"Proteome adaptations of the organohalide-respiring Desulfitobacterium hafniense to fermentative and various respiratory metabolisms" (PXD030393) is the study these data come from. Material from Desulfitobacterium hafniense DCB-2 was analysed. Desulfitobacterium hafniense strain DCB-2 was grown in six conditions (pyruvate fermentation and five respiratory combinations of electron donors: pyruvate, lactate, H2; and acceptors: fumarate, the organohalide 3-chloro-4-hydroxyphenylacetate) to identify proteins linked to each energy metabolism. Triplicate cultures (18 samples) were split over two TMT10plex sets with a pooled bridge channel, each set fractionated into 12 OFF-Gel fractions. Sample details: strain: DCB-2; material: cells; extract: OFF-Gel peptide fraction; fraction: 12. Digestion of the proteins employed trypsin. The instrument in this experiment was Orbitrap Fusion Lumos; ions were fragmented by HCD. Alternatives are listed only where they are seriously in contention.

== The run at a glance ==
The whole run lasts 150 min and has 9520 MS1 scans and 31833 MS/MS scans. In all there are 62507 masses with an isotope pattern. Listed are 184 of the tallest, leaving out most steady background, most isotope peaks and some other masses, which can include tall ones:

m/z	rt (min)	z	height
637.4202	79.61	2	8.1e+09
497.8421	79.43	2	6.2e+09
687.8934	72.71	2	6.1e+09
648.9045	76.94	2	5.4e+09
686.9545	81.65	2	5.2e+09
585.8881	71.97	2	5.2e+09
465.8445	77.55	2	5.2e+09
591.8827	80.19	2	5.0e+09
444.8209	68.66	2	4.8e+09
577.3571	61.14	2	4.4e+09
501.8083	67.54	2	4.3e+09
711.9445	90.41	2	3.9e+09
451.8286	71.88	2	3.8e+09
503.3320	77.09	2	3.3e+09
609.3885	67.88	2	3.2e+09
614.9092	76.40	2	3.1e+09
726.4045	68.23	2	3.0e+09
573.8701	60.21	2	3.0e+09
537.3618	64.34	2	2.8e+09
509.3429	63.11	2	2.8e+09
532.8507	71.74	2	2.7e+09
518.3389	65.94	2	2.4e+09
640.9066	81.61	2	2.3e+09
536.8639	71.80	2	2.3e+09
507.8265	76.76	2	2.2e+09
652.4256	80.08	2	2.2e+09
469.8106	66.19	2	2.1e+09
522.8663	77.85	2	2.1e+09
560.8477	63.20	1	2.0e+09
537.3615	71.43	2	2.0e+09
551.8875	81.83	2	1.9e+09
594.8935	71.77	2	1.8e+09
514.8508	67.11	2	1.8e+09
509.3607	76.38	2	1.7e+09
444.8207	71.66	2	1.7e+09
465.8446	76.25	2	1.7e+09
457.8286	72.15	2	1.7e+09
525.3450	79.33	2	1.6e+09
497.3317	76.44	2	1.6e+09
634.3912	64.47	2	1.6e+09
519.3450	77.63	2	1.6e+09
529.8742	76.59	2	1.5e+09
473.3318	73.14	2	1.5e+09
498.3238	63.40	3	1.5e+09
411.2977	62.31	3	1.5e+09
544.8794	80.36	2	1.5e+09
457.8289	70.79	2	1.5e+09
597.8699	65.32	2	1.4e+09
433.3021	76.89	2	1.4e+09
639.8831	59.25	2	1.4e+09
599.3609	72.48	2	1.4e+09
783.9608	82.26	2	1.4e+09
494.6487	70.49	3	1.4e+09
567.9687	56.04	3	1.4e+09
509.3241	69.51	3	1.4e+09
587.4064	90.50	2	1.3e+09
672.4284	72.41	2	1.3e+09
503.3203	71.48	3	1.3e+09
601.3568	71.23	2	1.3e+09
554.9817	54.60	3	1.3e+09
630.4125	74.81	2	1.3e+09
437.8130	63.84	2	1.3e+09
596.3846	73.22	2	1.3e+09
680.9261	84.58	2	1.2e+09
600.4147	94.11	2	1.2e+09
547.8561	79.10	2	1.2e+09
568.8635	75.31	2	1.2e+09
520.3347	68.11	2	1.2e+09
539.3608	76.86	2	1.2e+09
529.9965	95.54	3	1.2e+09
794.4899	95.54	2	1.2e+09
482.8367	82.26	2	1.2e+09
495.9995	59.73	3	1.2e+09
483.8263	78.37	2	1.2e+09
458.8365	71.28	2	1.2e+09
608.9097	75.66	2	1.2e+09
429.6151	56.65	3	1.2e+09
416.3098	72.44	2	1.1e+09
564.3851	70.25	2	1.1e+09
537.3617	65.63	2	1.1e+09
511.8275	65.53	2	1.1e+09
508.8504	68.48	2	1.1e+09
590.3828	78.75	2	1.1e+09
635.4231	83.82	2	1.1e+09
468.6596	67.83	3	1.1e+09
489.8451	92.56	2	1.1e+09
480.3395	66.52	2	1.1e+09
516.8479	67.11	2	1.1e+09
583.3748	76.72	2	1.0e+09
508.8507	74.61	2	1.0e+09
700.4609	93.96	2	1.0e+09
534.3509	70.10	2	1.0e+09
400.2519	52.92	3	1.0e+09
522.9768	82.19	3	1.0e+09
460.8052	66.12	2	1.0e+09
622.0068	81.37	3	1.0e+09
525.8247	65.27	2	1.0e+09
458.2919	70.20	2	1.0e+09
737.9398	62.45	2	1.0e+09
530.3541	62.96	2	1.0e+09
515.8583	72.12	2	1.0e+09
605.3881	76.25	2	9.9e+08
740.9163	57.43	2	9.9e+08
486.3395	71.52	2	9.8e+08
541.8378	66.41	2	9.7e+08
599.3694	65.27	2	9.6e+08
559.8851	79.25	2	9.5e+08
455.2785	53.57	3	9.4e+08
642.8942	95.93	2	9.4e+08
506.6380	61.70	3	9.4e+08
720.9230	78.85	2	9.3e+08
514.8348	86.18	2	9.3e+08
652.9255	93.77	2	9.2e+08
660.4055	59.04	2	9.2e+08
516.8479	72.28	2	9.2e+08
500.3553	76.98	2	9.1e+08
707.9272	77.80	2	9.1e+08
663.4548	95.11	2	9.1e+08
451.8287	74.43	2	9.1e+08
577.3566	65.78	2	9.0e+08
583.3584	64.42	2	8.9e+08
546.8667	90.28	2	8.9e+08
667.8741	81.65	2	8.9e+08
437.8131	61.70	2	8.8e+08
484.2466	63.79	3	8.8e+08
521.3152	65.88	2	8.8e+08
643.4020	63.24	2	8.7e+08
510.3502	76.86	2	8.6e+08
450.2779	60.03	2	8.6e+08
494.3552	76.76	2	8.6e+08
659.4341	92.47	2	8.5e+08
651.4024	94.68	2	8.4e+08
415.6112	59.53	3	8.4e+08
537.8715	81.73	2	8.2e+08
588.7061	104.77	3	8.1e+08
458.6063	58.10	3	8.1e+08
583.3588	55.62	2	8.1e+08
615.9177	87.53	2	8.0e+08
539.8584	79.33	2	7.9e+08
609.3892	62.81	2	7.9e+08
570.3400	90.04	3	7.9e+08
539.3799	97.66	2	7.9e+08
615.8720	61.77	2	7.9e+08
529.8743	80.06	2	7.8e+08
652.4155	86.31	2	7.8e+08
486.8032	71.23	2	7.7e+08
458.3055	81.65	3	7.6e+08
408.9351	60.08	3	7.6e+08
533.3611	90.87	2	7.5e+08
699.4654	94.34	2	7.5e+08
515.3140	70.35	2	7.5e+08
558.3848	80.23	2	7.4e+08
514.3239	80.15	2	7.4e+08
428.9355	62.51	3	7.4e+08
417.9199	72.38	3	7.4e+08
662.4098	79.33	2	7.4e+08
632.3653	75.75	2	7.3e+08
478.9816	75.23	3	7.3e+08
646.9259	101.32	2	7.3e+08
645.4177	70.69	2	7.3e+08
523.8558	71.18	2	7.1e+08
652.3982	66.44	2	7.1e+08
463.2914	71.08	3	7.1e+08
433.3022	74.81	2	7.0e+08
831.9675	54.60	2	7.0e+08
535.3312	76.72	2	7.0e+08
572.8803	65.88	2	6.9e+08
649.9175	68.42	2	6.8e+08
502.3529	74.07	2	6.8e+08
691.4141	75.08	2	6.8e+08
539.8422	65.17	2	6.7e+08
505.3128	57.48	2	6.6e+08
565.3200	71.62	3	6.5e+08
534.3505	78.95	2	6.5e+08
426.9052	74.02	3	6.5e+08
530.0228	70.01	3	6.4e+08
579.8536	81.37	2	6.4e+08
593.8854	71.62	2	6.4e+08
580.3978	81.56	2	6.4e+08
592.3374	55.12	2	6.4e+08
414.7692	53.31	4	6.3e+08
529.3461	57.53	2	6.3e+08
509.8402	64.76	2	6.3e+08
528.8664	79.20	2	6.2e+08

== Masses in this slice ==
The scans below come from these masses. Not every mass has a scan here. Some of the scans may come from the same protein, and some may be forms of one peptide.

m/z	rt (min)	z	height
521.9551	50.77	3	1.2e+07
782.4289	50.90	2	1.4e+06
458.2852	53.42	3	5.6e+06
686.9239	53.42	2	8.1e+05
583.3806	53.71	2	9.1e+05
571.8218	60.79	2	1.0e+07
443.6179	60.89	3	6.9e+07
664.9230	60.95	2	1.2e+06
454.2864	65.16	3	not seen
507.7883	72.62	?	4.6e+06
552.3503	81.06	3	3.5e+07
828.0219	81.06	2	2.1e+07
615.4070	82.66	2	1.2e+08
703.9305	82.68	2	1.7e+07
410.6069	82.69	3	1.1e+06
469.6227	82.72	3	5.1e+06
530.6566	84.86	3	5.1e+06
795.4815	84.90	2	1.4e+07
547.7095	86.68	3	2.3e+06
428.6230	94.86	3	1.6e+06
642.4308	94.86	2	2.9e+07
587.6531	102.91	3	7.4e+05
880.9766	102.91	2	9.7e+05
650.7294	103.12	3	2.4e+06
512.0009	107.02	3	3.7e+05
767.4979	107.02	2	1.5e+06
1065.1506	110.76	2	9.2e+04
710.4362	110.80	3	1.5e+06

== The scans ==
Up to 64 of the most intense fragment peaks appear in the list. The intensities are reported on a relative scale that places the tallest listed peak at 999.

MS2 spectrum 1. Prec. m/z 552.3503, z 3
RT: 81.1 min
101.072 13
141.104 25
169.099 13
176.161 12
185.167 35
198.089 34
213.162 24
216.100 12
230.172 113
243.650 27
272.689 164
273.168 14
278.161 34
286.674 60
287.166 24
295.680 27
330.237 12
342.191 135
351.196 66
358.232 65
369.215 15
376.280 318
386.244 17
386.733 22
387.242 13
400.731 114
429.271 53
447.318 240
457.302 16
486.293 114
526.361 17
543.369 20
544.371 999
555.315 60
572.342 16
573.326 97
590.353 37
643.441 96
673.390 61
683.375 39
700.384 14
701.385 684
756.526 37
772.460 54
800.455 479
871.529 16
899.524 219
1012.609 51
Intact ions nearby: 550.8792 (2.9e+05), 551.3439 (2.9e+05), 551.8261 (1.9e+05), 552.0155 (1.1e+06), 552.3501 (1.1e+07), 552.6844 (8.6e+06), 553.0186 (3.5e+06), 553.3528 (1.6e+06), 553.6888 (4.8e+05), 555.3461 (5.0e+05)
Interpreted peaks:
101.072 imm Q
141.104 internal-PA-CO
169.099 internal-PA
185.167 internal-VL-CO
198.089 internal-SQ-H2O
213.162 internal-VL
216.100 internal-SQ
230.172 cleaved tag
272.689 y3(2+)
330.237 a1
358.232 b1
376.280 y1
429.271 b2
447.318 y2
486.293 b3
526.361 y3-H2O
544.371 y3
555.315 b4-H2O
573.326 b4
643.441 y4
673.390 a5
683.375 b5-H2O
701.385 b5
756.526 y5
772.460 a6
800.455 b6
871.529 a7
899.524 b7
1012.609 b8
Proposed peptides: {"(+229.16)-QAGSQVVLVPAK(+229.16)": "confident, 99%"}
Source protein: Phosphoribosylformylglycinamidine synthase (Dhaf_1471, B8FNZ8)

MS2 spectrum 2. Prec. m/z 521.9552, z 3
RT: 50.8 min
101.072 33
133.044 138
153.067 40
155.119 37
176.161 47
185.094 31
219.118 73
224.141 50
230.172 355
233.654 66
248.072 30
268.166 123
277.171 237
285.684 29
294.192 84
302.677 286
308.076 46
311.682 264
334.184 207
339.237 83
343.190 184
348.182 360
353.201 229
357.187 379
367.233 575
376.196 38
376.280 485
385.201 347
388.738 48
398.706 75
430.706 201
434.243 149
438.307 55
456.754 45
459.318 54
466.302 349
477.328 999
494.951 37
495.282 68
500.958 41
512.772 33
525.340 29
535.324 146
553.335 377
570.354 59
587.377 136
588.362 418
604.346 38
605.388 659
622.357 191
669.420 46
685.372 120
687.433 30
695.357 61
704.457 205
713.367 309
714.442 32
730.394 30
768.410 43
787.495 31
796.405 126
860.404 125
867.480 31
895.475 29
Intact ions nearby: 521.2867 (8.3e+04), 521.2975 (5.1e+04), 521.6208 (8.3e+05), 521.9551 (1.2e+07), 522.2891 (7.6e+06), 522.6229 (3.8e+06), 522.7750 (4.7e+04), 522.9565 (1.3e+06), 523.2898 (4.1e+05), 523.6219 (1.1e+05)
Interpreted peaks:
101.072 imm Q
133.044 imm C(cam)
230.172 cleaved tag
233.654 b2(2+)
248.072 internal-SC(+57.02)
268.166 b3-H2O(2+)
277.171 b3(2+)
294.192 y3-H2O(2+)
308.076 internal-C(+57.02)M(+15.99)
339.237 a1
348.182 b4-H2O(2+)
357.187 b4(2+)
367.233 b1
376.280 y1
430.706 b5(2+)
438.307 a2
459.318 y2-H2O
466.302 b2
477.328 y2
525.340 a3
535.324 b3-H2O
553.335 b3
587.377 y3-H2O
588.362 y3-NH3
605.388 y3
685.372 a4
687.433 y4-NH3
695.357 b4-H2O
704.457 y4
713.367 b4
787.495 y5-CH4SO
796.405 b5-CH4SO
860.404 b5
895.475 b6-CH4SO
Proposed peptides: {"(+229.16)-HVSC(+57.02)M(+15.99)VQTK(+229.16)": "confident, 99%"}
Source protein: Phosphoribosylformylglycinamidine synthase (Dhaf_1471, B8FNZ8)

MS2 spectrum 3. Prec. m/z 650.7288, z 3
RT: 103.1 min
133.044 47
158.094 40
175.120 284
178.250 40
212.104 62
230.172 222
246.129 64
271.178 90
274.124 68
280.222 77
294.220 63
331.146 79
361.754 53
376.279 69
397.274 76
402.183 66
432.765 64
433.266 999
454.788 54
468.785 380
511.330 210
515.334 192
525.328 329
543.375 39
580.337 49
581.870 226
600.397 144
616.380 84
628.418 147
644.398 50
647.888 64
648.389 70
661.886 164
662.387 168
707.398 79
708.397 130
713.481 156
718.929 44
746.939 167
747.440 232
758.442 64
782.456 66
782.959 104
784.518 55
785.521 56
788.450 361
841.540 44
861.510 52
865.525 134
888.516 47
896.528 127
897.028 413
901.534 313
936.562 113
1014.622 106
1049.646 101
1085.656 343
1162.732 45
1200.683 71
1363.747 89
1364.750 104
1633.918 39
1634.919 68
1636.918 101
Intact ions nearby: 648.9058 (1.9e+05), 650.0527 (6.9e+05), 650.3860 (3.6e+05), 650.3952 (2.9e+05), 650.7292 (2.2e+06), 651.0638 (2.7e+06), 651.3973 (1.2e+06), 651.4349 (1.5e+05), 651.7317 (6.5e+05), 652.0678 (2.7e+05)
Interpreted peaks:
133.044 imm C(cam)
158.094 y1-NH3
175.120 y1
230.172 cleaved tag
246.129 internal-IC(+57.02)-CO
271.178 y2-NH3
274.124 internal-IC(+57.02)
294.220 b1(2+)
331.146 internal-C(+57.02)LG
402.183 internal-C(+57.02)LGA
433.266 b3(2+)
468.785 b4(2+)
515.334 y5
525.328 b5(2+)
581.870 b6(2+)
628.418 y6
661.886 b7(2+)
662.387 b7(2+) iso1
746.939 b9(2+)
747.440 b9(2+) iso1
782.456 b10(2+)
782.959 b10(2+) iso1
788.450 y7
865.525 b3
901.534 y8
936.562 b4
1014.622 y9
1049.646 b5
1085.656 y10
1162.732 b6
1200.683 y11
1363.747 y12
1364.750 y12 iso1
Proposed peptides: {"(+229.16)-K(+229.16)YDAIIC(+57.02)LGAVIR": "confident, 99%"}
Source protein: 6,7-dimethyl-8-ribityllumazine synthase (ribH, B8FXB6)

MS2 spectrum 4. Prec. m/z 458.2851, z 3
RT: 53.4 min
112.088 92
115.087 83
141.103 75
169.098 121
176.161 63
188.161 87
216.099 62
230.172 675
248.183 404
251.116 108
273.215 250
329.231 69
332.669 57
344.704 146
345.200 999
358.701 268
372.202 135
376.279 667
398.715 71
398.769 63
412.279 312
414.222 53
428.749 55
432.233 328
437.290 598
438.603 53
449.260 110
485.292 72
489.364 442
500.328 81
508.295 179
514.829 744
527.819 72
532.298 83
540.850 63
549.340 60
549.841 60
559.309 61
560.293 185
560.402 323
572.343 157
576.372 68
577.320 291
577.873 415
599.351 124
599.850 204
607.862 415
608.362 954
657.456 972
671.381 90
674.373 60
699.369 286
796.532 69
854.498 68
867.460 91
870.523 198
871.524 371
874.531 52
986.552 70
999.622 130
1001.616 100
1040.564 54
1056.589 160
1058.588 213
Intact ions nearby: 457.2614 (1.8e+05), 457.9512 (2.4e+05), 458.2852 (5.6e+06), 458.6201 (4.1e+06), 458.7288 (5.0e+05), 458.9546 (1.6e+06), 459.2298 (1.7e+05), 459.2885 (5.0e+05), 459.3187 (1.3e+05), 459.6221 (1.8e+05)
Interpreted peaks:
112.088 imm R-NH3
141.103 internal-PA-CO
169.098 internal-PA
216.099 internal-SQ
230.172 cleaved tag
329.231 y4(2+)
345.200 b1
358.701 b4(2+)
372.202 internal-SQR
376.279 y1
398.715 b5-NH3(2+)
398.769 y5-NH3(2+)
414.222 b2-H2O
432.233 b2
489.364 y2
514.829 y7(2+)
532.298 a3
560.293 b3
560.402 y3
657.456 y4
699.369 b4-NH3
796.532 y5-NH3
867.460 b6-NH3
Proposed peptides: {"(+229.16)-N(+0.98)SQRPAIK(+229.16)": "confident, 99%"}
Source protein: Phosphoribosylformylglycinamidine synthase (Dhaf_1471, B8FNZ8)

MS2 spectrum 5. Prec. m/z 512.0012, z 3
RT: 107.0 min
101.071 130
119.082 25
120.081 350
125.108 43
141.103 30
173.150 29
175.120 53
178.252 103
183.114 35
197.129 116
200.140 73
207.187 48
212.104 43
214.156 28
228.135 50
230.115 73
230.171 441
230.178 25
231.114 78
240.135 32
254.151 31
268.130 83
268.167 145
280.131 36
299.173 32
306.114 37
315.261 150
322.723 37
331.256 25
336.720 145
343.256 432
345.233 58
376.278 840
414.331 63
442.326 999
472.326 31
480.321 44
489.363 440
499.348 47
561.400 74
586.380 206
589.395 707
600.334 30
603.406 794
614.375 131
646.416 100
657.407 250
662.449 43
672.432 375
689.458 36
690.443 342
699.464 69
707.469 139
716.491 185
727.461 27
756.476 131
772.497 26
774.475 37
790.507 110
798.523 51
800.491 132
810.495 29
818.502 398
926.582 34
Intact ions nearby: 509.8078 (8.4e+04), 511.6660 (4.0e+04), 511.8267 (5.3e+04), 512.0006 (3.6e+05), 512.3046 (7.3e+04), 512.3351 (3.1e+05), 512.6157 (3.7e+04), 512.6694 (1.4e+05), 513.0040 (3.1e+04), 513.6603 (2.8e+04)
Interpreted peaks:
101.071 imm Q
120.081 imm F
200.140 internal-IN-CO
212.104 internal-TQ-H2O
228.135 internal-IN
230.115 internal-TQ
230.171 cleaved tag
315.261 a1
343.256 b1
376.278 y1
414.331 a2
442.326 b2
489.363 y2
561.400 a3
586.380 y3-NH3
589.395 b3
603.406 y3
662.449 a4
672.432 b4-H2O
690.443 b4
699.464 y4-NH3
716.491 y4
790.507 a5
800.491 b5-H2O
818.502 b5
Proposed peptides: {"(+229.16)-IVFTQINLK(+229.16)": "confident, 99%"}
Source protein: Uncharacterized protein (Dhaf_3807, B8FRR3)

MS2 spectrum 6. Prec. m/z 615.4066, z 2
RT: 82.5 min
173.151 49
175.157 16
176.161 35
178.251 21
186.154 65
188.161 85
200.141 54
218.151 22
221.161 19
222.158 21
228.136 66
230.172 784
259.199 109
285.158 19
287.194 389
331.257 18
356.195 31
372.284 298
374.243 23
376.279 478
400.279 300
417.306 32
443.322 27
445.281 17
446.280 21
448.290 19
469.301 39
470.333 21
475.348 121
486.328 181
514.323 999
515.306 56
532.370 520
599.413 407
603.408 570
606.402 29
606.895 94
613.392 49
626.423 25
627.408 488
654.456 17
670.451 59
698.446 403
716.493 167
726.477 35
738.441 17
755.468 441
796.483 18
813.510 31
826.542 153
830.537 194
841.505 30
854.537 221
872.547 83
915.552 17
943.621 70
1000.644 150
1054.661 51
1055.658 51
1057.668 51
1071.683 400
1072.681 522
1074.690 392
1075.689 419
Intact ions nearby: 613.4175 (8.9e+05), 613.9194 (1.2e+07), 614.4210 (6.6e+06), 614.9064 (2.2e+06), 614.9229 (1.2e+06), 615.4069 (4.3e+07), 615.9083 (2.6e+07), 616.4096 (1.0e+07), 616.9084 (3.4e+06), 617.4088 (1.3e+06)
Interpreted peaks:
200.141 internal-LN-CO
228.136 internal-LN
230.172 cleaved tag
259.199 a1
287.194 b1
356.195 internal-NIAG
372.284 a2
376.279 y1
400.279 b2
475.348 y2
486.328 a3
514.323 b3
532.370 y3
599.413 a4
603.408 y4
606.402 precursor-H2O(2+)
606.895 precursor-NH3(2+)
627.408 b4
670.451 a5
698.446 b5
716.493 y5
738.441 b6-NH3
755.468 b6
813.510 y6-NH3
826.542 a7
830.537 y6
854.537 b7
943.621 y7
Proposed peptides: {"(+229.16)-GLNIAGVK(+229.16)": "confident, 99%"}
Source protein: Transcriptional regulator, MerR family (Dhaf_4233, B8FUH0)

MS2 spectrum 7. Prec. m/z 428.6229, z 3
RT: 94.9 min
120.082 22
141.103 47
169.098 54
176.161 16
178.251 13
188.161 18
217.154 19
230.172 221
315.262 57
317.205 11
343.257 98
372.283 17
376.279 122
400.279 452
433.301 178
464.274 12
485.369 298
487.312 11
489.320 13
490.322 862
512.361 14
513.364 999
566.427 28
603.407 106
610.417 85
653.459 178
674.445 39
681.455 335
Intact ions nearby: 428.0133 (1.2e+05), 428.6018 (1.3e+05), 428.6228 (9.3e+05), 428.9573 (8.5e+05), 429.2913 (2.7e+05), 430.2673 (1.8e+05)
Interpreted peaks:
141.103 internal-PA-CO
169.098 internal-PA
217.154 y2(2+)
230.172 cleaved tag
315.262 a1
343.257 b1
372.283 a2
376.279 y1
400.279 b2
433.301 y2
485.369 a3
490.322 y3
513.364 b3
603.407 y4
610.417 b4
653.459 a5
674.445 y5
681.455 b5
Proposed peptides: {"(+229.16)-LGIPAIGGK(+229.16)": "confident, 99%"}
Source protein: Phosphoribosylformylglycinamidine synthase (Dhaf_1471, B8FNZ8)

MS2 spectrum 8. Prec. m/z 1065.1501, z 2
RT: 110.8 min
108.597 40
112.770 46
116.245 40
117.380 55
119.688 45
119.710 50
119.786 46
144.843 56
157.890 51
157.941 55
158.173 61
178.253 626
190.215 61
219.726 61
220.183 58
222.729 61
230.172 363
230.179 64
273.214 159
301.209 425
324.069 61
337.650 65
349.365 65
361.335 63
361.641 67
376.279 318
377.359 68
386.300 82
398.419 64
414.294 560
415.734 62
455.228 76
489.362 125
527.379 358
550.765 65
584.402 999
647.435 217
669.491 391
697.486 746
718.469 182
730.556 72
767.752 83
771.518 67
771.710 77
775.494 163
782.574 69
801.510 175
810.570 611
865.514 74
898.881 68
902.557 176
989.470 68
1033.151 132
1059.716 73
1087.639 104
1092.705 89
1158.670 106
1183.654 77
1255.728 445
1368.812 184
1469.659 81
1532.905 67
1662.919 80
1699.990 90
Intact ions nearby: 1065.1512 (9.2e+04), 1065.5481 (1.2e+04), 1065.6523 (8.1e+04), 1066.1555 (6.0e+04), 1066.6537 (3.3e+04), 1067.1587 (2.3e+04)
Interpreted peaks:
230.172 cleaved tag
273.214 a1
301.209 b1
376.279 y1
386.300 a2
414.294 b2
455.228 internal-PANAT
489.362 y2
527.379 b3
584.402 b4
647.435 y4
669.491 a5
697.486 b5
718.469 y5
782.574 a6
801.510 y6-CH4SO
810.570 b6
865.514 y6
902.557 y7-CH4SO
1033.151 precursor-CH4SO(2+)
1087.639 y9-CH4SO
1092.705 b9
1158.670 y10-CH4SO
1255.728 y11-CH4SO
1368.812 y12-CH4SO
Proposed peptides: {"(+229.16)-AILGILPANATM(+15.99)AGTLK(+229.16)": "confident, 99%"}
Source protein: Nickel import system ATP-binding protein NikD (Dhaf_1274, B8G213)

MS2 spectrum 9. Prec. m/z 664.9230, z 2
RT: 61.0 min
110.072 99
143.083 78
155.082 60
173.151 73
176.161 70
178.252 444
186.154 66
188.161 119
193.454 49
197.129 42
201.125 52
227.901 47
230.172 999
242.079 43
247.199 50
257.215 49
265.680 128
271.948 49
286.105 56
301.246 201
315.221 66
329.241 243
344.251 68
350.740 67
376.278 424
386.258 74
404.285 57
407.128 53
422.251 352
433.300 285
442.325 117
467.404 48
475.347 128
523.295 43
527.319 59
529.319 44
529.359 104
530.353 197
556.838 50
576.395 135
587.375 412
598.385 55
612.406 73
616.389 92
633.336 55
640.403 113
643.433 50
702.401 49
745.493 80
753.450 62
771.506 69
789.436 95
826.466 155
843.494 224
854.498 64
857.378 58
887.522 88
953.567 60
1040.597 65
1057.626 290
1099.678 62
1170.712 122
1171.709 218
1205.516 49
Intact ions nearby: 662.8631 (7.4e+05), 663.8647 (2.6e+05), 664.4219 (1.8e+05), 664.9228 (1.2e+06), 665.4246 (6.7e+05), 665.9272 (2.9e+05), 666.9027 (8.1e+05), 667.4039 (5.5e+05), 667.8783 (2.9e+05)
Interpreted peaks:
110.072 imm H
230.172 cleaved tag
301.246 a1
329.241 b1
376.278 y1
442.325 b2
475.347 y2
529.359 b3
576.395 y3
598.385 b4-H2O
616.389 b4
753.450 b5
854.498 b6
887.522 y6
953.567 b7
Proposed peptides: {"(+229.16)-VLSSHTVK(+229.16)": "confident, 99%"}
Source protein: Phosphoribosylformylglycinamidine synthase (Dhaf_1471, B8FNZ8)

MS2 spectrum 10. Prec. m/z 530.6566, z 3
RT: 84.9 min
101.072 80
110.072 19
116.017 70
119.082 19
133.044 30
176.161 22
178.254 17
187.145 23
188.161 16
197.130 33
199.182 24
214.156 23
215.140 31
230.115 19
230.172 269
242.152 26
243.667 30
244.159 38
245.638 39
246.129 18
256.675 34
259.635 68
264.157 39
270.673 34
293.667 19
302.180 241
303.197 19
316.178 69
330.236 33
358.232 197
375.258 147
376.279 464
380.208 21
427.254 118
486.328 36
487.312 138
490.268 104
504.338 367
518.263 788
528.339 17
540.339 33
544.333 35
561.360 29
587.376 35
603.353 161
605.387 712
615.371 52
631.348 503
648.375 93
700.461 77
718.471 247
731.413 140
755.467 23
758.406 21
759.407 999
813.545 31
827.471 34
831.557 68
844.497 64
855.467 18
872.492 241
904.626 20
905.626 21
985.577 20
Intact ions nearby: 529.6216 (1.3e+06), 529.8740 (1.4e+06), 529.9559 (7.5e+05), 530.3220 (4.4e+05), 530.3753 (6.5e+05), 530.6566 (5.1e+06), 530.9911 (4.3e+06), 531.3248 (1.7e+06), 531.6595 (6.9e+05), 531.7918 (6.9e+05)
Interpreted peaks:
101.072 imm Q
133.044 imm C(cam)
187.145 internal-LT-CO
197.130 internal-LT-H2O
214.156 internal-IQ-CO
215.140 internal-LT
230.115 internal-TQ
230.172 cleaved tag
242.152 internal-IQ
244.159 y2-NH3(2+)
303.197 y3(2+)
330.236 a1
358.232 b1
376.279 y1
486.328 y2-H2O
487.312 y2-NH3
490.268 a2
504.338 y2
518.263 b2
528.339 y7-NH3(2+)
587.376 y3-H2O
603.353 a3
605.387 y3
631.348 b3
700.461 y4-H2O
718.471 y4
731.413 a4
759.407 b4
813.545 y5-H2O
831.557 y5
844.497 a5
855.467 b5-NH3
872.492 b5
985.577 b6
Proposed peptides: {"(+229.16)-QC(+57.02)IQILTQK(+229.16)": "confident, 99%"}
Source protein: Phosphoribosylformylglycinamidine synthase (Dhaf_1471, B8FNZ8)

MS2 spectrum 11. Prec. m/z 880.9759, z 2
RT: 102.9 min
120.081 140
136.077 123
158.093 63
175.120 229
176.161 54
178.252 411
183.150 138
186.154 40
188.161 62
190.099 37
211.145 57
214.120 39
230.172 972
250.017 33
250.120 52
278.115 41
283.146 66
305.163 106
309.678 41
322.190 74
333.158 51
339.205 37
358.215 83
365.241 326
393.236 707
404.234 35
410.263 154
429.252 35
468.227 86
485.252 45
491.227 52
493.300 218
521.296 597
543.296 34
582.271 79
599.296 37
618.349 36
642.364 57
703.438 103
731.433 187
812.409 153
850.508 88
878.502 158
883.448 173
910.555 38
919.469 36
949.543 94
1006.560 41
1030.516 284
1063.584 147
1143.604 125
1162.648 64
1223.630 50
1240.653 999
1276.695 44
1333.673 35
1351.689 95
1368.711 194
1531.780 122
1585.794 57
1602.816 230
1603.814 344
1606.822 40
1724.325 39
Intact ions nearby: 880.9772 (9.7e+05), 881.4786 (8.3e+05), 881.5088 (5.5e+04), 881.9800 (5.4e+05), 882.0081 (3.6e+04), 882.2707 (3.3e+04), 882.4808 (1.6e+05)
Interpreted peaks:
120.081 imm F
136.077 imm Y
158.093 y1-NH3
175.120 y1
183.150 internal-PI-CO
211.145 internal-PI
214.120 internal-VN
230.172 cleaved tag
250.120 internal-NY-CO
278.115 internal-NY
305.163 y2-NH3
322.190 y2
333.158 internal-FAGG
339.205 internal-QPI
358.215 internal-PIF
365.241 a1
393.236 b1
429.252 internal-PIFA
468.227 y3-NH3
485.252 y3
493.300 a2
521.296 b2
543.296 internal-PIFAGG
582.271 y4-NH3
599.296 y4
618.349 b3
703.438 a4
731.433 b4
812.409 y7
850.508 a5
878.502 b5
883.448 y8
949.543 b6
1006.560 b7
1030.516 y9
1063.584 b8
1143.604 y10
1162.648 b9
1223.630 y11-NH3
1240.653 y11
1276.695 b10
1351.689 y12-NH3
1368.711 y12
Proposed peptides: {"(+229.16)-YQPIFAGGVNYFR": "confident, 99%"}
Source protein: Phosphoribosylformylglycinamidine synthase (Dhaf_1471, B8FNZ8)

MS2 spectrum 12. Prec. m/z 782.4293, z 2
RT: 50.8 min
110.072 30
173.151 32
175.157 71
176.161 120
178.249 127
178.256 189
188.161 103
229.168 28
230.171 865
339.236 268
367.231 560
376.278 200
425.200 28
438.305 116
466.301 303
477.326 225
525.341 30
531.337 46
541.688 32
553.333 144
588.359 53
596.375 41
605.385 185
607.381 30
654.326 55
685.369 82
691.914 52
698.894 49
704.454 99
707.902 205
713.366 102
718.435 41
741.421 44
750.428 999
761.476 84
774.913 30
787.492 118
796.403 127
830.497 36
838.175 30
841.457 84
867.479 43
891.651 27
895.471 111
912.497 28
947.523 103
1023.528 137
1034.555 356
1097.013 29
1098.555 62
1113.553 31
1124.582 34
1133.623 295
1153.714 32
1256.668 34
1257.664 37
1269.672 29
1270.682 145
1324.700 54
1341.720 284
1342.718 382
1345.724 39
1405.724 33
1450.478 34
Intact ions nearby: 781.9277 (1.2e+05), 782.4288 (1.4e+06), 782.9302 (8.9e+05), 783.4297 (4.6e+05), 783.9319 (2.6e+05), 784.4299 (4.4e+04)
The same neutral mass as scan 2, at another charge and at about the same time. The peaks in common include scan 2's b1, b2, b3, b4, y1, y2, y3 and y4.
Interpreted peaks:
110.072 imm H
230.171 cleaved tag
339.236 a1
367.231 b1
376.278 y1
438.305 a2
466.301 b2
477.326 y2
525.341 a3
553.333 b3
588.359 y3-NH3
605.385 y3
685.369 a4
704.454 y4
713.366 b4
750.428 precursor-CH4SO(2+)
787.492 y5-CH4SO
796.403 b5-CH4SO
895.471 b6-CH4SO
947.523 y6-CH4SO
1023.528 b7-CH4SO
1034.555 y7-CH4SO
1098.555 y7
1124.582 b8-CH4SO
1133.623 y8-CH4SO
Proposed peptides: {"(+229.16)-HVSC(+57.02)M(+15.99)VQTK(+229.16)": "confident, 99%"}
Source protein: Phosphoribosylformylglycinamidine synthase (Dhaf_1471, B8FNZ8)

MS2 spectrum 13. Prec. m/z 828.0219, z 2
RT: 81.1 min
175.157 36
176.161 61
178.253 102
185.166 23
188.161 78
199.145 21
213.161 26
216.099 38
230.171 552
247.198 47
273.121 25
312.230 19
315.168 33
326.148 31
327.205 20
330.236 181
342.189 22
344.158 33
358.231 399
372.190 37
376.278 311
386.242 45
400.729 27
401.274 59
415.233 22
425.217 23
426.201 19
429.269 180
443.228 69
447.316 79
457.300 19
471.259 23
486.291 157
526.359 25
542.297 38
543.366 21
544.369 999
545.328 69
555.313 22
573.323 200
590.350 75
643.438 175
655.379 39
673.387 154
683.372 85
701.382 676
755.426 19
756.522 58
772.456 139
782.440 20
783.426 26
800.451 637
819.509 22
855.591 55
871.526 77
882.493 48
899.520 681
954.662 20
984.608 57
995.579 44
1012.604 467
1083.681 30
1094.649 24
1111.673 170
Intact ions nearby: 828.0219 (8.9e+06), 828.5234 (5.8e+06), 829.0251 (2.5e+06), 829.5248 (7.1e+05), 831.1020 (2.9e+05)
The same neutral mass as scan 1, at another charge and at about the same time. The peaks in common include scan 1's b6, b7, b8, y1, y2, y3, y4 and y5.
Interpreted peaks:
185.166 internal-VL-CO
199.145 internal-VV
213.161 internal-VL
216.099 internal-SQ
230.171 cleaved tag
273.121 internal-GSQ
312.230 internal-VVL
315.168 internal-SQV
327.205 internal-QVV
330.236 a1
344.158 internal-AGSQ
358.231 b1
372.190 internal-GSQV
376.278 y1
401.274 a2
429.269 b2
447.316 y2
486.291 b3
526.359 y3-H2O
544.369 y3
545.328 a4
555.313 b4-H2O
573.323 b4
643.438 y4
673.387 a5
683.372 b5-H2O
701.382 b5
756.522 y5
772.456 a6
782.440 b6-H2O
783.426 b6-NH3
800.451 b6
819.509 precursor-NH3(2+)
855.591 y6
871.526 a7
882.493 b7-NH3
899.520 b7
954.662 y7
984.608 a8
995.579 b8-NH3
1012.604 b8
1083.681 a9
1094.649 b9-NH3
1111.673 b9
Proposed peptides: {"(+229.16)-QAGSQVVLVPAK(+229.16)": "confident, 99%"}
Source protein: Phosphoribosylformylglycinamidine synthase (Dhaf_1471, B8FNZ8)

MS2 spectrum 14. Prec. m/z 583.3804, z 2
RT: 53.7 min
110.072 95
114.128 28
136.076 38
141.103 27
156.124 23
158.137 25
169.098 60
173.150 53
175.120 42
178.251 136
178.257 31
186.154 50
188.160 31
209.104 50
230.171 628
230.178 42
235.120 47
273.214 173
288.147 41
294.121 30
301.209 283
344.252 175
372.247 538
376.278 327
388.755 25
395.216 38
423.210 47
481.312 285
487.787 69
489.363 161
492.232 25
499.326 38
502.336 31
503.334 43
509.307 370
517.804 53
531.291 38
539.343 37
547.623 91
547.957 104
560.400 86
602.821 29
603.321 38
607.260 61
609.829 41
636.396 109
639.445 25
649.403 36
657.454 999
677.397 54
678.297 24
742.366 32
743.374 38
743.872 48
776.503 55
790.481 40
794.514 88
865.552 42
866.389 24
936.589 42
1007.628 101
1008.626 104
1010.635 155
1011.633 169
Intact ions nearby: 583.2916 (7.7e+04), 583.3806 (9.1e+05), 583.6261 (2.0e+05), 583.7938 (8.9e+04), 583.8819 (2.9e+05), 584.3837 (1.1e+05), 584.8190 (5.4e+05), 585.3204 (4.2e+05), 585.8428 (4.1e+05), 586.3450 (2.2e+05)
Interpreted peaks:
110.072 imm H
141.103 internal-PA-CO
169.098 internal-PA
209.104 internal-AH
230.171 cleaved tag
235.120 internal-HP
273.214 a1
301.209 b1
344.252 a2
372.247 b2
376.278 y1
481.312 a3
489.363 y2
509.307 b3
560.400 y3
639.445 y4-H2O
649.403 a5
657.454 y4
677.397 b5
790.481 b6
794.514 y5
865.552 y6
Proposed peptides: {"(+229.16)-AAHPALK(+229.16)": "confident, 99%"}
Source protein: Stage 0 sporulation protein A homolog (Dhaf_0100, B8FY64)

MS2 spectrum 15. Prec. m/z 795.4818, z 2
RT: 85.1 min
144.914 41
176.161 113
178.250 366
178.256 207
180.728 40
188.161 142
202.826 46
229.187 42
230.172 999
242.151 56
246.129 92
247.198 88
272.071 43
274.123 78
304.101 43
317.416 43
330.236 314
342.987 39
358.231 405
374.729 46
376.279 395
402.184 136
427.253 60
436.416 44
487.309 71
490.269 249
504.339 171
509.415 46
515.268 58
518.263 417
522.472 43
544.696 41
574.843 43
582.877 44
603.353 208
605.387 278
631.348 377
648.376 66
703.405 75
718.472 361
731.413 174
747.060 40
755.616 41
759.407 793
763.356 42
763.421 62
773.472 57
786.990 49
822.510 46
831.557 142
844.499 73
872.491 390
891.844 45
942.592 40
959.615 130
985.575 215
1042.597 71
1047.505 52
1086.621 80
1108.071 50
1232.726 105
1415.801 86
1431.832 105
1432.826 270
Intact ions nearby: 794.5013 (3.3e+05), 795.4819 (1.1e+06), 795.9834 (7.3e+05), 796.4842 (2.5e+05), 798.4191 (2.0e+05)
Same neutral mass as scan 10, at another charge and at about the same time. Shared peaks include that scan's b4, b5, b6, y1, y2, y3, y4 and y5.
Interpreted peaks:
230.172 cleaved tag
242.151 internal-IQ
246.129 internal-C(+57.02)I-CO
274.123 internal-C(+57.02)I
330.236 a1
358.231 b1
376.279 y1
402.184 internal-C(+57.02)IQ
487.309 y2-NH3
490.269 a2
504.339 y2
515.268 internal-C(+57.02)IQI
518.263 b2
603.353 a3
605.387 y3
631.348 b3
718.472 y4
731.413 a4
759.407 b4
831.557 y5
844.499 a5
872.491 b5
942.592 y6-NH3
959.615 y6
985.575 b6
1086.621 b7
1232.726 y8
Proposed peptides: {"(+229.16)-QC(+57.02)IQILTQK(+229.16)": "confident, 99%"}
Source protein: Phosphoribosylformylglycinamidine synthase (Dhaf_1471, B8FNZ8)

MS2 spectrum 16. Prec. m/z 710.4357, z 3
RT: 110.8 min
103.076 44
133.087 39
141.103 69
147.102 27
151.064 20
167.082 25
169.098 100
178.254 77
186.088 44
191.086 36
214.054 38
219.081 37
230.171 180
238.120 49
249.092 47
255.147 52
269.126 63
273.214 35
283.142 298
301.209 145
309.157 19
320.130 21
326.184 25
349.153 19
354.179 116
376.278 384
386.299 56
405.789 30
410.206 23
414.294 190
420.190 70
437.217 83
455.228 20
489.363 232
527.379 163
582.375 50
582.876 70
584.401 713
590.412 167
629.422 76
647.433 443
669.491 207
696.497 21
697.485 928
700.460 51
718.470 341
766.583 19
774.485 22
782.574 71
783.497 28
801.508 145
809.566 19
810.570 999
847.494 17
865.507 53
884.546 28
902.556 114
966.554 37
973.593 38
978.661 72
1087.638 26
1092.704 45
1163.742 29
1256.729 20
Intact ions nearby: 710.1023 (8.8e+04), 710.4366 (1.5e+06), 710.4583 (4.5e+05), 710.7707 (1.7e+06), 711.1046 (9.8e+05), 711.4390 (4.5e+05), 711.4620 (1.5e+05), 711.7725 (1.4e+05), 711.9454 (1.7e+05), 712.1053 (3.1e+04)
Same neutral mass as scan 8, in a different charge state and at about the same time. Recurring here: that scan's b5, b6, b9, y1, y2, y4, y5 and y6.
Interpreted peaks:
141.103 internal-PA-CO
169.098 internal-PA
186.088 internal-AN
191.086 internal-M(+15.99)A-CO
219.081 internal-M(+15.99)A
230.171 cleaved tag
249.092 internal-TM(+15.99)
273.214 a1
283.142 internal-PAN
301.209 b1
320.130 internal-ATM(+15.99)
354.179 internal-PANA
376.278 y1
386.299 a2
414.294 b2
455.228 internal-PANAT
489.363 y2
527.379 b3
584.401 b4
590.412 y3
629.422 y4-H2O
647.433 y4
669.491 a5
697.485 b5
700.460 y5-H2O
718.470 y5
782.574 a6
801.508 y6-CH4SO
810.570 b6
847.494 y6-H2O
865.507 y6
902.556 y7-CH4SO
966.554 y7
973.593 y8-CH4SO
978.661 b8
1087.638 y9-CH4SO
1092.704 b9
1163.742 b10
Proposed peptides: {"(+229.16)-AILGILPANATM(+15.99)AGTLK(+229.16)": "confident, 99%"}
Source protein: Nickel import system ATP-binding protein NikD (Dhaf_1274, B8G213)

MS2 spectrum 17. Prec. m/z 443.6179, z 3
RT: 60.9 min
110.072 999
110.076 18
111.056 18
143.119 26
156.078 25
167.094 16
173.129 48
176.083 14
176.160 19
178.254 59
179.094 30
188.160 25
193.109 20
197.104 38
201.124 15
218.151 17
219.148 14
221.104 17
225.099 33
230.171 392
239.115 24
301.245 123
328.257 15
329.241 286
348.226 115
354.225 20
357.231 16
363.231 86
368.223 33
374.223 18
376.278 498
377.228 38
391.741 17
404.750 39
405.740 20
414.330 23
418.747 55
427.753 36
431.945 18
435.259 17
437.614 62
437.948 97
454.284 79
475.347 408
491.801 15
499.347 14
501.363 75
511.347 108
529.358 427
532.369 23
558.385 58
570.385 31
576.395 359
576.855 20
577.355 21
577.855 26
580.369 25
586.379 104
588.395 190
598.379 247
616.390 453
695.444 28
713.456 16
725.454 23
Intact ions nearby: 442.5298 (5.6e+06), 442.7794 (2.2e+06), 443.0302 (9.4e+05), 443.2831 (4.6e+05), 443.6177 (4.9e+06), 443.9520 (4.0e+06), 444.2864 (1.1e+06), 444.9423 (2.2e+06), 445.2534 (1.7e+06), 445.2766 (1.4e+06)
The same neutral mass as scan 9, in a different charge state and at about the same time. The peaks in common include scan 9's b1, b3, b4, y1, y2 and y3.
Interpreted peaks:
110.072 imm H
173.129 internal-LS-CO
197.104 internal-SH-CO
201.124 internal-LS
221.104 internal-HT-H2O
225.099 internal-SH
230.171 cleaved tag
239.115 internal-HT
301.245 a1
329.241 b1
348.226 y4-H2O(2+)
357.231 y4(2+)
368.223 b5-H2O(2+)
376.278 y1
377.228 b5(2+)
391.741 y5-H2O(2+)
414.330 a2
418.747 b6-H2O(2+)
427.753 b6(2+)
435.259 y6-H2O(2+)
437.614 precursor-H2O(3+)
437.948 precursor-H2O(3+) iso1
475.347 y2
491.801 y7-H2O(2+)
501.363 a3
511.347 b3-H2O
529.358 b3
558.385 y3-H2O
576.395 y3
588.395 a4
598.379 b4-H2O
616.390 b4
695.444 y4-H2O
713.456 y4
Proposed peptides: {"(+229.16)-VLSSHTVK(+229.16)": "confident, 99%"}
Source protein: Phosphoribosylformylglycinamidine synthase (Dhaf_1471, B8FNZ8)

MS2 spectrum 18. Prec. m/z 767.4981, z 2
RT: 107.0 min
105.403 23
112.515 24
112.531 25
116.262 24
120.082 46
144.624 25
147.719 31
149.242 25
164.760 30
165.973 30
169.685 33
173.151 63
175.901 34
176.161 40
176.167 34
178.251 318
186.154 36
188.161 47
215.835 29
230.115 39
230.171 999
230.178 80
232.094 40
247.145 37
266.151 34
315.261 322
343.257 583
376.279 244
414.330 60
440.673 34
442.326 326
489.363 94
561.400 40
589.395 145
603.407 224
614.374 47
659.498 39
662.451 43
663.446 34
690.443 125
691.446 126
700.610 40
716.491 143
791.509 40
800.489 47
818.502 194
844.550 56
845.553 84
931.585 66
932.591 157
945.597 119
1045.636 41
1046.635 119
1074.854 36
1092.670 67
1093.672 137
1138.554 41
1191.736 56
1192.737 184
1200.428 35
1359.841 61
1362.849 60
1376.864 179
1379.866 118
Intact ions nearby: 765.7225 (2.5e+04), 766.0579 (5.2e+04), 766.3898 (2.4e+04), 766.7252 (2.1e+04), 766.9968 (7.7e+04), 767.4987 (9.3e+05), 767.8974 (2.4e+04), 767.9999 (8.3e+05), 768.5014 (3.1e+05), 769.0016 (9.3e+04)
Same neutral mass as scan 5, at another charge and at about the same time. Recurring here: that scan's b2, b3, b4, b5, y1, y2, y3 and y4.
Interpreted peaks:
120.082 imm F
230.115 internal-TQ
230.171 cleaved tag
247.145 internal-VF
315.261 a1
343.257 b1
376.279 y1
414.330 a2
442.326 b2
489.363 y2
561.400 a3
589.395 b3
603.407 y3
662.451 a4
690.443 b4
716.491 y4
800.489 b5-H2O
818.502 b5
844.550 y5
931.585 b6
945.597 y6
1045.636 b7
1092.670 y7
1191.736 y8
Proposed peptides: {"(+229.16)-IVFTQINLK(+229.16)": "confident, 99%"}
Source protein: Uncharacterized protein (Dhaf_3807, B8FRR3)

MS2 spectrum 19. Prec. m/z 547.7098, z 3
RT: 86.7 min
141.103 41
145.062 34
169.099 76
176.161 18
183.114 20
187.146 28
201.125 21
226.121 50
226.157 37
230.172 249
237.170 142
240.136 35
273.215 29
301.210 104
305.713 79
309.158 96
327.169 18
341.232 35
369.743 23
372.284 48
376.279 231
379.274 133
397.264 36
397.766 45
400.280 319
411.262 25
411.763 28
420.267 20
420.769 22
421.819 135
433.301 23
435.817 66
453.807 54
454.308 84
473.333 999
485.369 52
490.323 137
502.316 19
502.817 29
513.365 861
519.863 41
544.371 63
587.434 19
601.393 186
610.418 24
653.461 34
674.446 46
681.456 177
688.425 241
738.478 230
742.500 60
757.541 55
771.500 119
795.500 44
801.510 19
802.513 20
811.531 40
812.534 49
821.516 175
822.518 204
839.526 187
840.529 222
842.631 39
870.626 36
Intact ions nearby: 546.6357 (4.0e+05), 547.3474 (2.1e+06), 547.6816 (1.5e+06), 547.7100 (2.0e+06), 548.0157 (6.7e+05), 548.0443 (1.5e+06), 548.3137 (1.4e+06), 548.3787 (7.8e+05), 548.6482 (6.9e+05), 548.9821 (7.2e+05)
Relative to scan 7, this peptide measures about 357.26 Da heavier. Shared peaks include that scan's y1, y2, y3 and y5. Moved by the same mass: that scan's b2 to 757.541 (b3 here), b3 to 870.626 (b4 here).
Interpreted peaks:
230.172 cleaved tag
376.279 y1
379.274 b3(2+)
433.301 y2
435.817 b4(2+)
490.323 y3
519.863 b6(2+)
587.434 b1
674.446 y5
757.541 b3
771.500 y6
842.631 a4
870.626 b4
Proposed peptides: {"(+229.16)-K(+229.16)LGIPAIGGK(+229.16)": "probable, 90%"}
Source protein: Phosphoribosylformylglycinamidine synthase (Dhaf_1471, B8FNZ8)
Another precursor seems to contribute: (+229.16)-AVLPAGTLSGAPK(+229.16), charge 3, m/z 547.35; its peaks: b2 400.280, y2 473.333, b3 513.365, y3 544.371, y4 601.393, b4 610.418, b5 681.456, y5 688.425, b6 738.478, y6 801.510, b7 839.526

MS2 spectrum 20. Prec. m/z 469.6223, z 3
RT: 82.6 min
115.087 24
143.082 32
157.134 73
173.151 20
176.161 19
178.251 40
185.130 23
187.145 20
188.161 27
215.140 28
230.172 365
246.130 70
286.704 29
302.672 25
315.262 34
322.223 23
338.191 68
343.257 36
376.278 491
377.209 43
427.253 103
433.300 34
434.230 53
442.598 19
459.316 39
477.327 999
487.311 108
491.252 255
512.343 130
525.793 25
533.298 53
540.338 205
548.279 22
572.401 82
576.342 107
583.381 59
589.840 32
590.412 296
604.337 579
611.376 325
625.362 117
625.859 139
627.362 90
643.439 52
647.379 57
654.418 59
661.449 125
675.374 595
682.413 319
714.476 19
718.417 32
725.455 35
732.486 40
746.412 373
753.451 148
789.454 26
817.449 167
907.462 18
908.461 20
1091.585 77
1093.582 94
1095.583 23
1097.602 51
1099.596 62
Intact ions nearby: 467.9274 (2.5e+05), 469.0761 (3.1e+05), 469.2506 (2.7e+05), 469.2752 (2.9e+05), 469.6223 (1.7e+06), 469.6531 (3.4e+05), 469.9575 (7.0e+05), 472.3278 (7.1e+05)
Interpreted peaks:
115.087 internal-AA-CO
143.082 internal-AA
157.134 internal-LA-CO
185.130 internal-LA
187.145 internal-LT-CO
215.140 internal-LT
230.172 cleaved tag
286.704 y3-H2O(2+)
322.223 y4-H2O(2+)
376.278 y1
377.209 b1
427.253 b3-CH4SO
434.230 b2
459.316 y2-H2O
477.327 y2
491.252 b3
540.338 b4-CH4SO
572.401 y3-H2O
576.342 a4
590.412 y3
604.337 b4
611.376 b5-CH4SO
643.439 y4-H2O
647.379 a5
661.449 y4
675.374 b5
682.413 b6-CH4SO
714.476 y5-H2O
718.417 a6
732.486 y5
746.412 b6
753.451 b7-CH4SO
789.454 a7
817.449 b7
Proposed peptides: {"(+229.16)-M(+15.99)GGLAAALTK(+229.16)": "confident, 99%"}
Source protein: Phosphoribosylformylglycinamidine synthase (Dhaf_1471, B8FNZ8)

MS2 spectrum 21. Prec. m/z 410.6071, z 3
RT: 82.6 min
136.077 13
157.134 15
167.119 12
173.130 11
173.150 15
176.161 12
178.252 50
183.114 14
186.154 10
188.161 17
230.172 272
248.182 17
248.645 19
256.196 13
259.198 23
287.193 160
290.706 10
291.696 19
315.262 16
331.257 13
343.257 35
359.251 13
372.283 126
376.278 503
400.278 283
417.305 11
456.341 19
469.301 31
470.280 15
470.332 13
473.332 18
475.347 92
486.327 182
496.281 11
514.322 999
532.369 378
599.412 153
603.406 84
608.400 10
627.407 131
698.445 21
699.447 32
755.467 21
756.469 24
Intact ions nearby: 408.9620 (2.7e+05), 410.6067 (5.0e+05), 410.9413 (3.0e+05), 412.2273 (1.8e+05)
The same neutral mass as scan 6, at another charge and at about the same time. The peaks in common include that scan's b3, b4, b5, b6, y1, y2, y3 and y4.
Interpreted peaks:
230.172 cleaved tag
259.198 a1
287.193 b1
359.251 y1-NH3
372.283 a2
376.278 y1
400.278 b2
475.347 y2
486.327 a3
514.322 b3
532.369 y3
599.412 a4
603.406 y4
627.407 b4
698.445 b5
755.467 b6
Proposed peptides: {"(+229.16)-GLNIAGVK(+229.16)": "confident, 99%"}
Source protein: Transcriptional regulator, MerR family (Dhaf_4233, B8FUH0)

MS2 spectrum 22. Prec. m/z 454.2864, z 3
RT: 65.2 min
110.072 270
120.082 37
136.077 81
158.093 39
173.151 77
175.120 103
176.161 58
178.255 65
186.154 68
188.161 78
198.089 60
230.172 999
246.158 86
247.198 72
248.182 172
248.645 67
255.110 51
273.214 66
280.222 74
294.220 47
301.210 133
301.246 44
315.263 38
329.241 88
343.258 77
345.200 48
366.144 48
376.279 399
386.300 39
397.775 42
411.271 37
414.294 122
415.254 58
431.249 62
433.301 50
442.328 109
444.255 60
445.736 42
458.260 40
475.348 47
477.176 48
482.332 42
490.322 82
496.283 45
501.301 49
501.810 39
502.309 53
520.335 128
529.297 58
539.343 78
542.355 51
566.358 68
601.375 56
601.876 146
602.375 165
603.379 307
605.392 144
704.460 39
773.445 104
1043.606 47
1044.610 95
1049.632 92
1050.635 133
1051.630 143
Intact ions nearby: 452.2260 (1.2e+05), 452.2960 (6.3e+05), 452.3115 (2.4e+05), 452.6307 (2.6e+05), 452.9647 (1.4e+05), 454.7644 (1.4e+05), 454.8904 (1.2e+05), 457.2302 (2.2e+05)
Interpreted peaks:
110.072 imm H
136.077 imm Y
230.172 cleaved tag
301.246 a1
329.241 b1
376.279 y1
433.301 y2
442.328 b2
520.335 y3
605.392 b3
704.460 b4
Proposed peptides: {"(+229.16)-VIYVHSGK(+229.16)": "confident, 99%"}
Source protein: Transcriptional regulator, Crp/Fnr family (Dhaf_2618, B8FVD5)

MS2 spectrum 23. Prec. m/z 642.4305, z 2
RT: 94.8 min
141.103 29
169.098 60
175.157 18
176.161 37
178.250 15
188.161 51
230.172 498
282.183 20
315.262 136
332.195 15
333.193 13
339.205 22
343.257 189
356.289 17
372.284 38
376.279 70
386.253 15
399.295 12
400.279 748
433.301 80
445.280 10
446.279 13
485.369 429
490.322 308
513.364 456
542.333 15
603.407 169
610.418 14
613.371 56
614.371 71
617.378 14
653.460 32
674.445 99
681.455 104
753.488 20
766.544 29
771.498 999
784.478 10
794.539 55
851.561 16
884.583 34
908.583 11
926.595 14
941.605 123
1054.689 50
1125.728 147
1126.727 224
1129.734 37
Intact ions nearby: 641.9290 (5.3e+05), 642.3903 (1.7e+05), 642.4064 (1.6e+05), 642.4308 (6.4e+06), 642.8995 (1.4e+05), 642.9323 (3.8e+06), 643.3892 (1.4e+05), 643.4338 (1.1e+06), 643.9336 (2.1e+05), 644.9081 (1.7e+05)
The same neutral mass as scan 7, at another charge and at about the same time. Recurring here: that scan's b3, b4, b5, y1, y2, y3, y4 and y5.
Interpreted peaks:
141.103 internal-PA-CO
169.098 internal-PA
230.172 cleaved tag
282.183 internal-IPA
315.262 a1
339.205 internal-GIPA
343.257 b1
372.284 a2
376.279 y1
386.253 y6(2+)
400.279 b2
433.301 y2
485.369 a3
490.322 y3
513.364 b3
603.407 y4
610.418 b4
653.460 a5
674.445 y5
681.455 b5
766.544 a6
771.498 y6
794.539 b6
851.561 b7
884.583 y7
908.583 b8
941.605 y8
Proposed peptides: {"(+229.16)-LGIPAIGGK(+229.16)": "confident, 99%"}
Source protein: Phosphoribosylformylglycinamidine synthase (Dhaf_1471, B8FNZ8)

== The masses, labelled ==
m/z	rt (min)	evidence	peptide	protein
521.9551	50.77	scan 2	(+229.16)-HVSC(+57.02)M(+15.99)VQTK(+229.16)	Phosphoribosylformylglycinamidine synthase (B8FNZ8)
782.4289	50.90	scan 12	(+229.16)-HVSC(+57.02)M(+15.99)VQTK(+229.16)	Phosphoribosylformylglycinamidine synthase (B8FNZ8)
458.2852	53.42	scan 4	(+229.16)-N(+0.98)SQRPAIK(+229.16)	Phosphoribosylformylglycinamidine synthase (B8FNZ8)
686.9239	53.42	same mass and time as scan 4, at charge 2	(+229.16)-N(+0.98)SQRPAIK(+229.16)	Phosphoribosylformylglycinamidine synthase (B8FNZ8)
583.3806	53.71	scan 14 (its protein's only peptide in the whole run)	(+229.16)-AAHPALK(+229.16)	Stage 0 sporulation protein A homolog (B8FY64) (rests on one peptide)
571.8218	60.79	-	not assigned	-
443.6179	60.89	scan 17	(+229.16)-VLSSHTVK(+229.16)	Phosphoribosylformylglycinamidine synthase (B8FNZ8)
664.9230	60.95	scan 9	(+229.16)-VLSSHTVK(+229.16)	Phosphoribosylformylglycinamidine synthase (B8FNZ8)
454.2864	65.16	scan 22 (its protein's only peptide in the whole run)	(+229.16)-VIYVHSGK(+229.16)	Transcriptional regulator, Crp/Fnr family (B8FVD5) (rests on one peptide)
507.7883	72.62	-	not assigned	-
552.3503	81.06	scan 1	(+229.16)-QAGSQVVLVPAK(+229.16)	Phosphoribosylformylglycinamidine synthase (B8FNZ8)
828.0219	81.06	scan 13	(+229.16)-QAGSQVVLVPAK(+229.16)	Phosphoribosylformylglycinamidine synthase (B8FNZ8)
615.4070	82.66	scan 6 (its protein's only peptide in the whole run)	(+229.16)-GLNIAGVK(+229.16)	Transcriptional regulator, MerR family (B8FUH0) (rests on one peptide)
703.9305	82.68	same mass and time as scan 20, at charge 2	(+229.16)-M(+15.99)GGLAAALTK(+229.16)	Phosphoribosylformylglycinamidine synthase (B8FNZ8)
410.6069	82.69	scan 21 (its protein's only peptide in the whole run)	(+229.16)-GLNIAGVK(+229.16)	Transcriptional regulator, MerR family (B8FUH0) (rests on one peptide)
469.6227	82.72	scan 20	(+229.16)-M(+15.99)GGLAAALTK(+229.16)	Phosphoribosylformylglycinamidine synthase (B8FNZ8)
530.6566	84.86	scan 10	(+229.16)-QC(+57.02)IQILTQK(+229.16)	Phosphoribosylformylglycinamidine synthase (B8FNZ8)
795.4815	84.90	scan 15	(+229.16)-QC(+57.02)IQILTQK(+229.16)	Phosphoribosylformylglycinamidine synthase (B8FNZ8)
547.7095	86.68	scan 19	(+229.16)-K(+229.16)LGIPAIGGK(+229.16)	Phosphoribosylformylglycinamidine synthase (B8FNZ8)
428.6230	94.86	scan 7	(+229.16)-LGIPAIGGK(+229.16)	Phosphoribosylformylglycinamidine synthase (B8FNZ8)
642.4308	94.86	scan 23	(+229.16)-LGIPAIGGK(+229.16)	Phosphoribosylformylglycinamidine synthase (B8FNZ8)
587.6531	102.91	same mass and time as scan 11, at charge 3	(+229.16)-YQPIFAGGVNYFR	Phosphoribosylformylglycinamidine synthase (B8FNZ8)
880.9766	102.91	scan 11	(+229.16)-YQPIFAGGVNYFR	Phosphoribosylformylglycinamidine synthase (B8FNZ8)
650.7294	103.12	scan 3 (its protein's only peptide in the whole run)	(+229.16)-K(+229.16)YDAIIC(+57.02)LGAVIR	ribH (rests on one peptide)
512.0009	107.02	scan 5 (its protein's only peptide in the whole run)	(+229.16)-IVFTQINLK(+229.16)	Uncharacterized protein (B8FRR3) (rests on one peptide)
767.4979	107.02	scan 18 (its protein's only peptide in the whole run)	(+229.16)-IVFTQINLK(+229.16)	Uncharacterized protein (B8FRR3) (rests on one peptide)
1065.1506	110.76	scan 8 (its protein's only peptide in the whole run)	(+229.16)-AILGILPANATM(+15.99)AGTLK(+229.16)	Nickel import system ATP-binding protein NikD (B8G213) (rests on one peptide)
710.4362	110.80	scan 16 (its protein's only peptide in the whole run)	(+229.16)-AILGILPANATM(+15.99)AGTLK(+229.16)	Nickel import system ATP-binding protein NikD (B8G213) (rests on one peptide)

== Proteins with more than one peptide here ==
- Scans 1, 2, 4, 7, 9, 10, 11, 12, 13, 15, 17, 19, 20 and 23: 9 peptides of Phosphoribosylformylglycinamidine synthase (Dhaf_1471, B8FNZ8). These scans cover residues 104-112, 806-815, 851-862, 890-907, 1009-1016, 1159-1167 and 1271-1283 of its 1284 residues.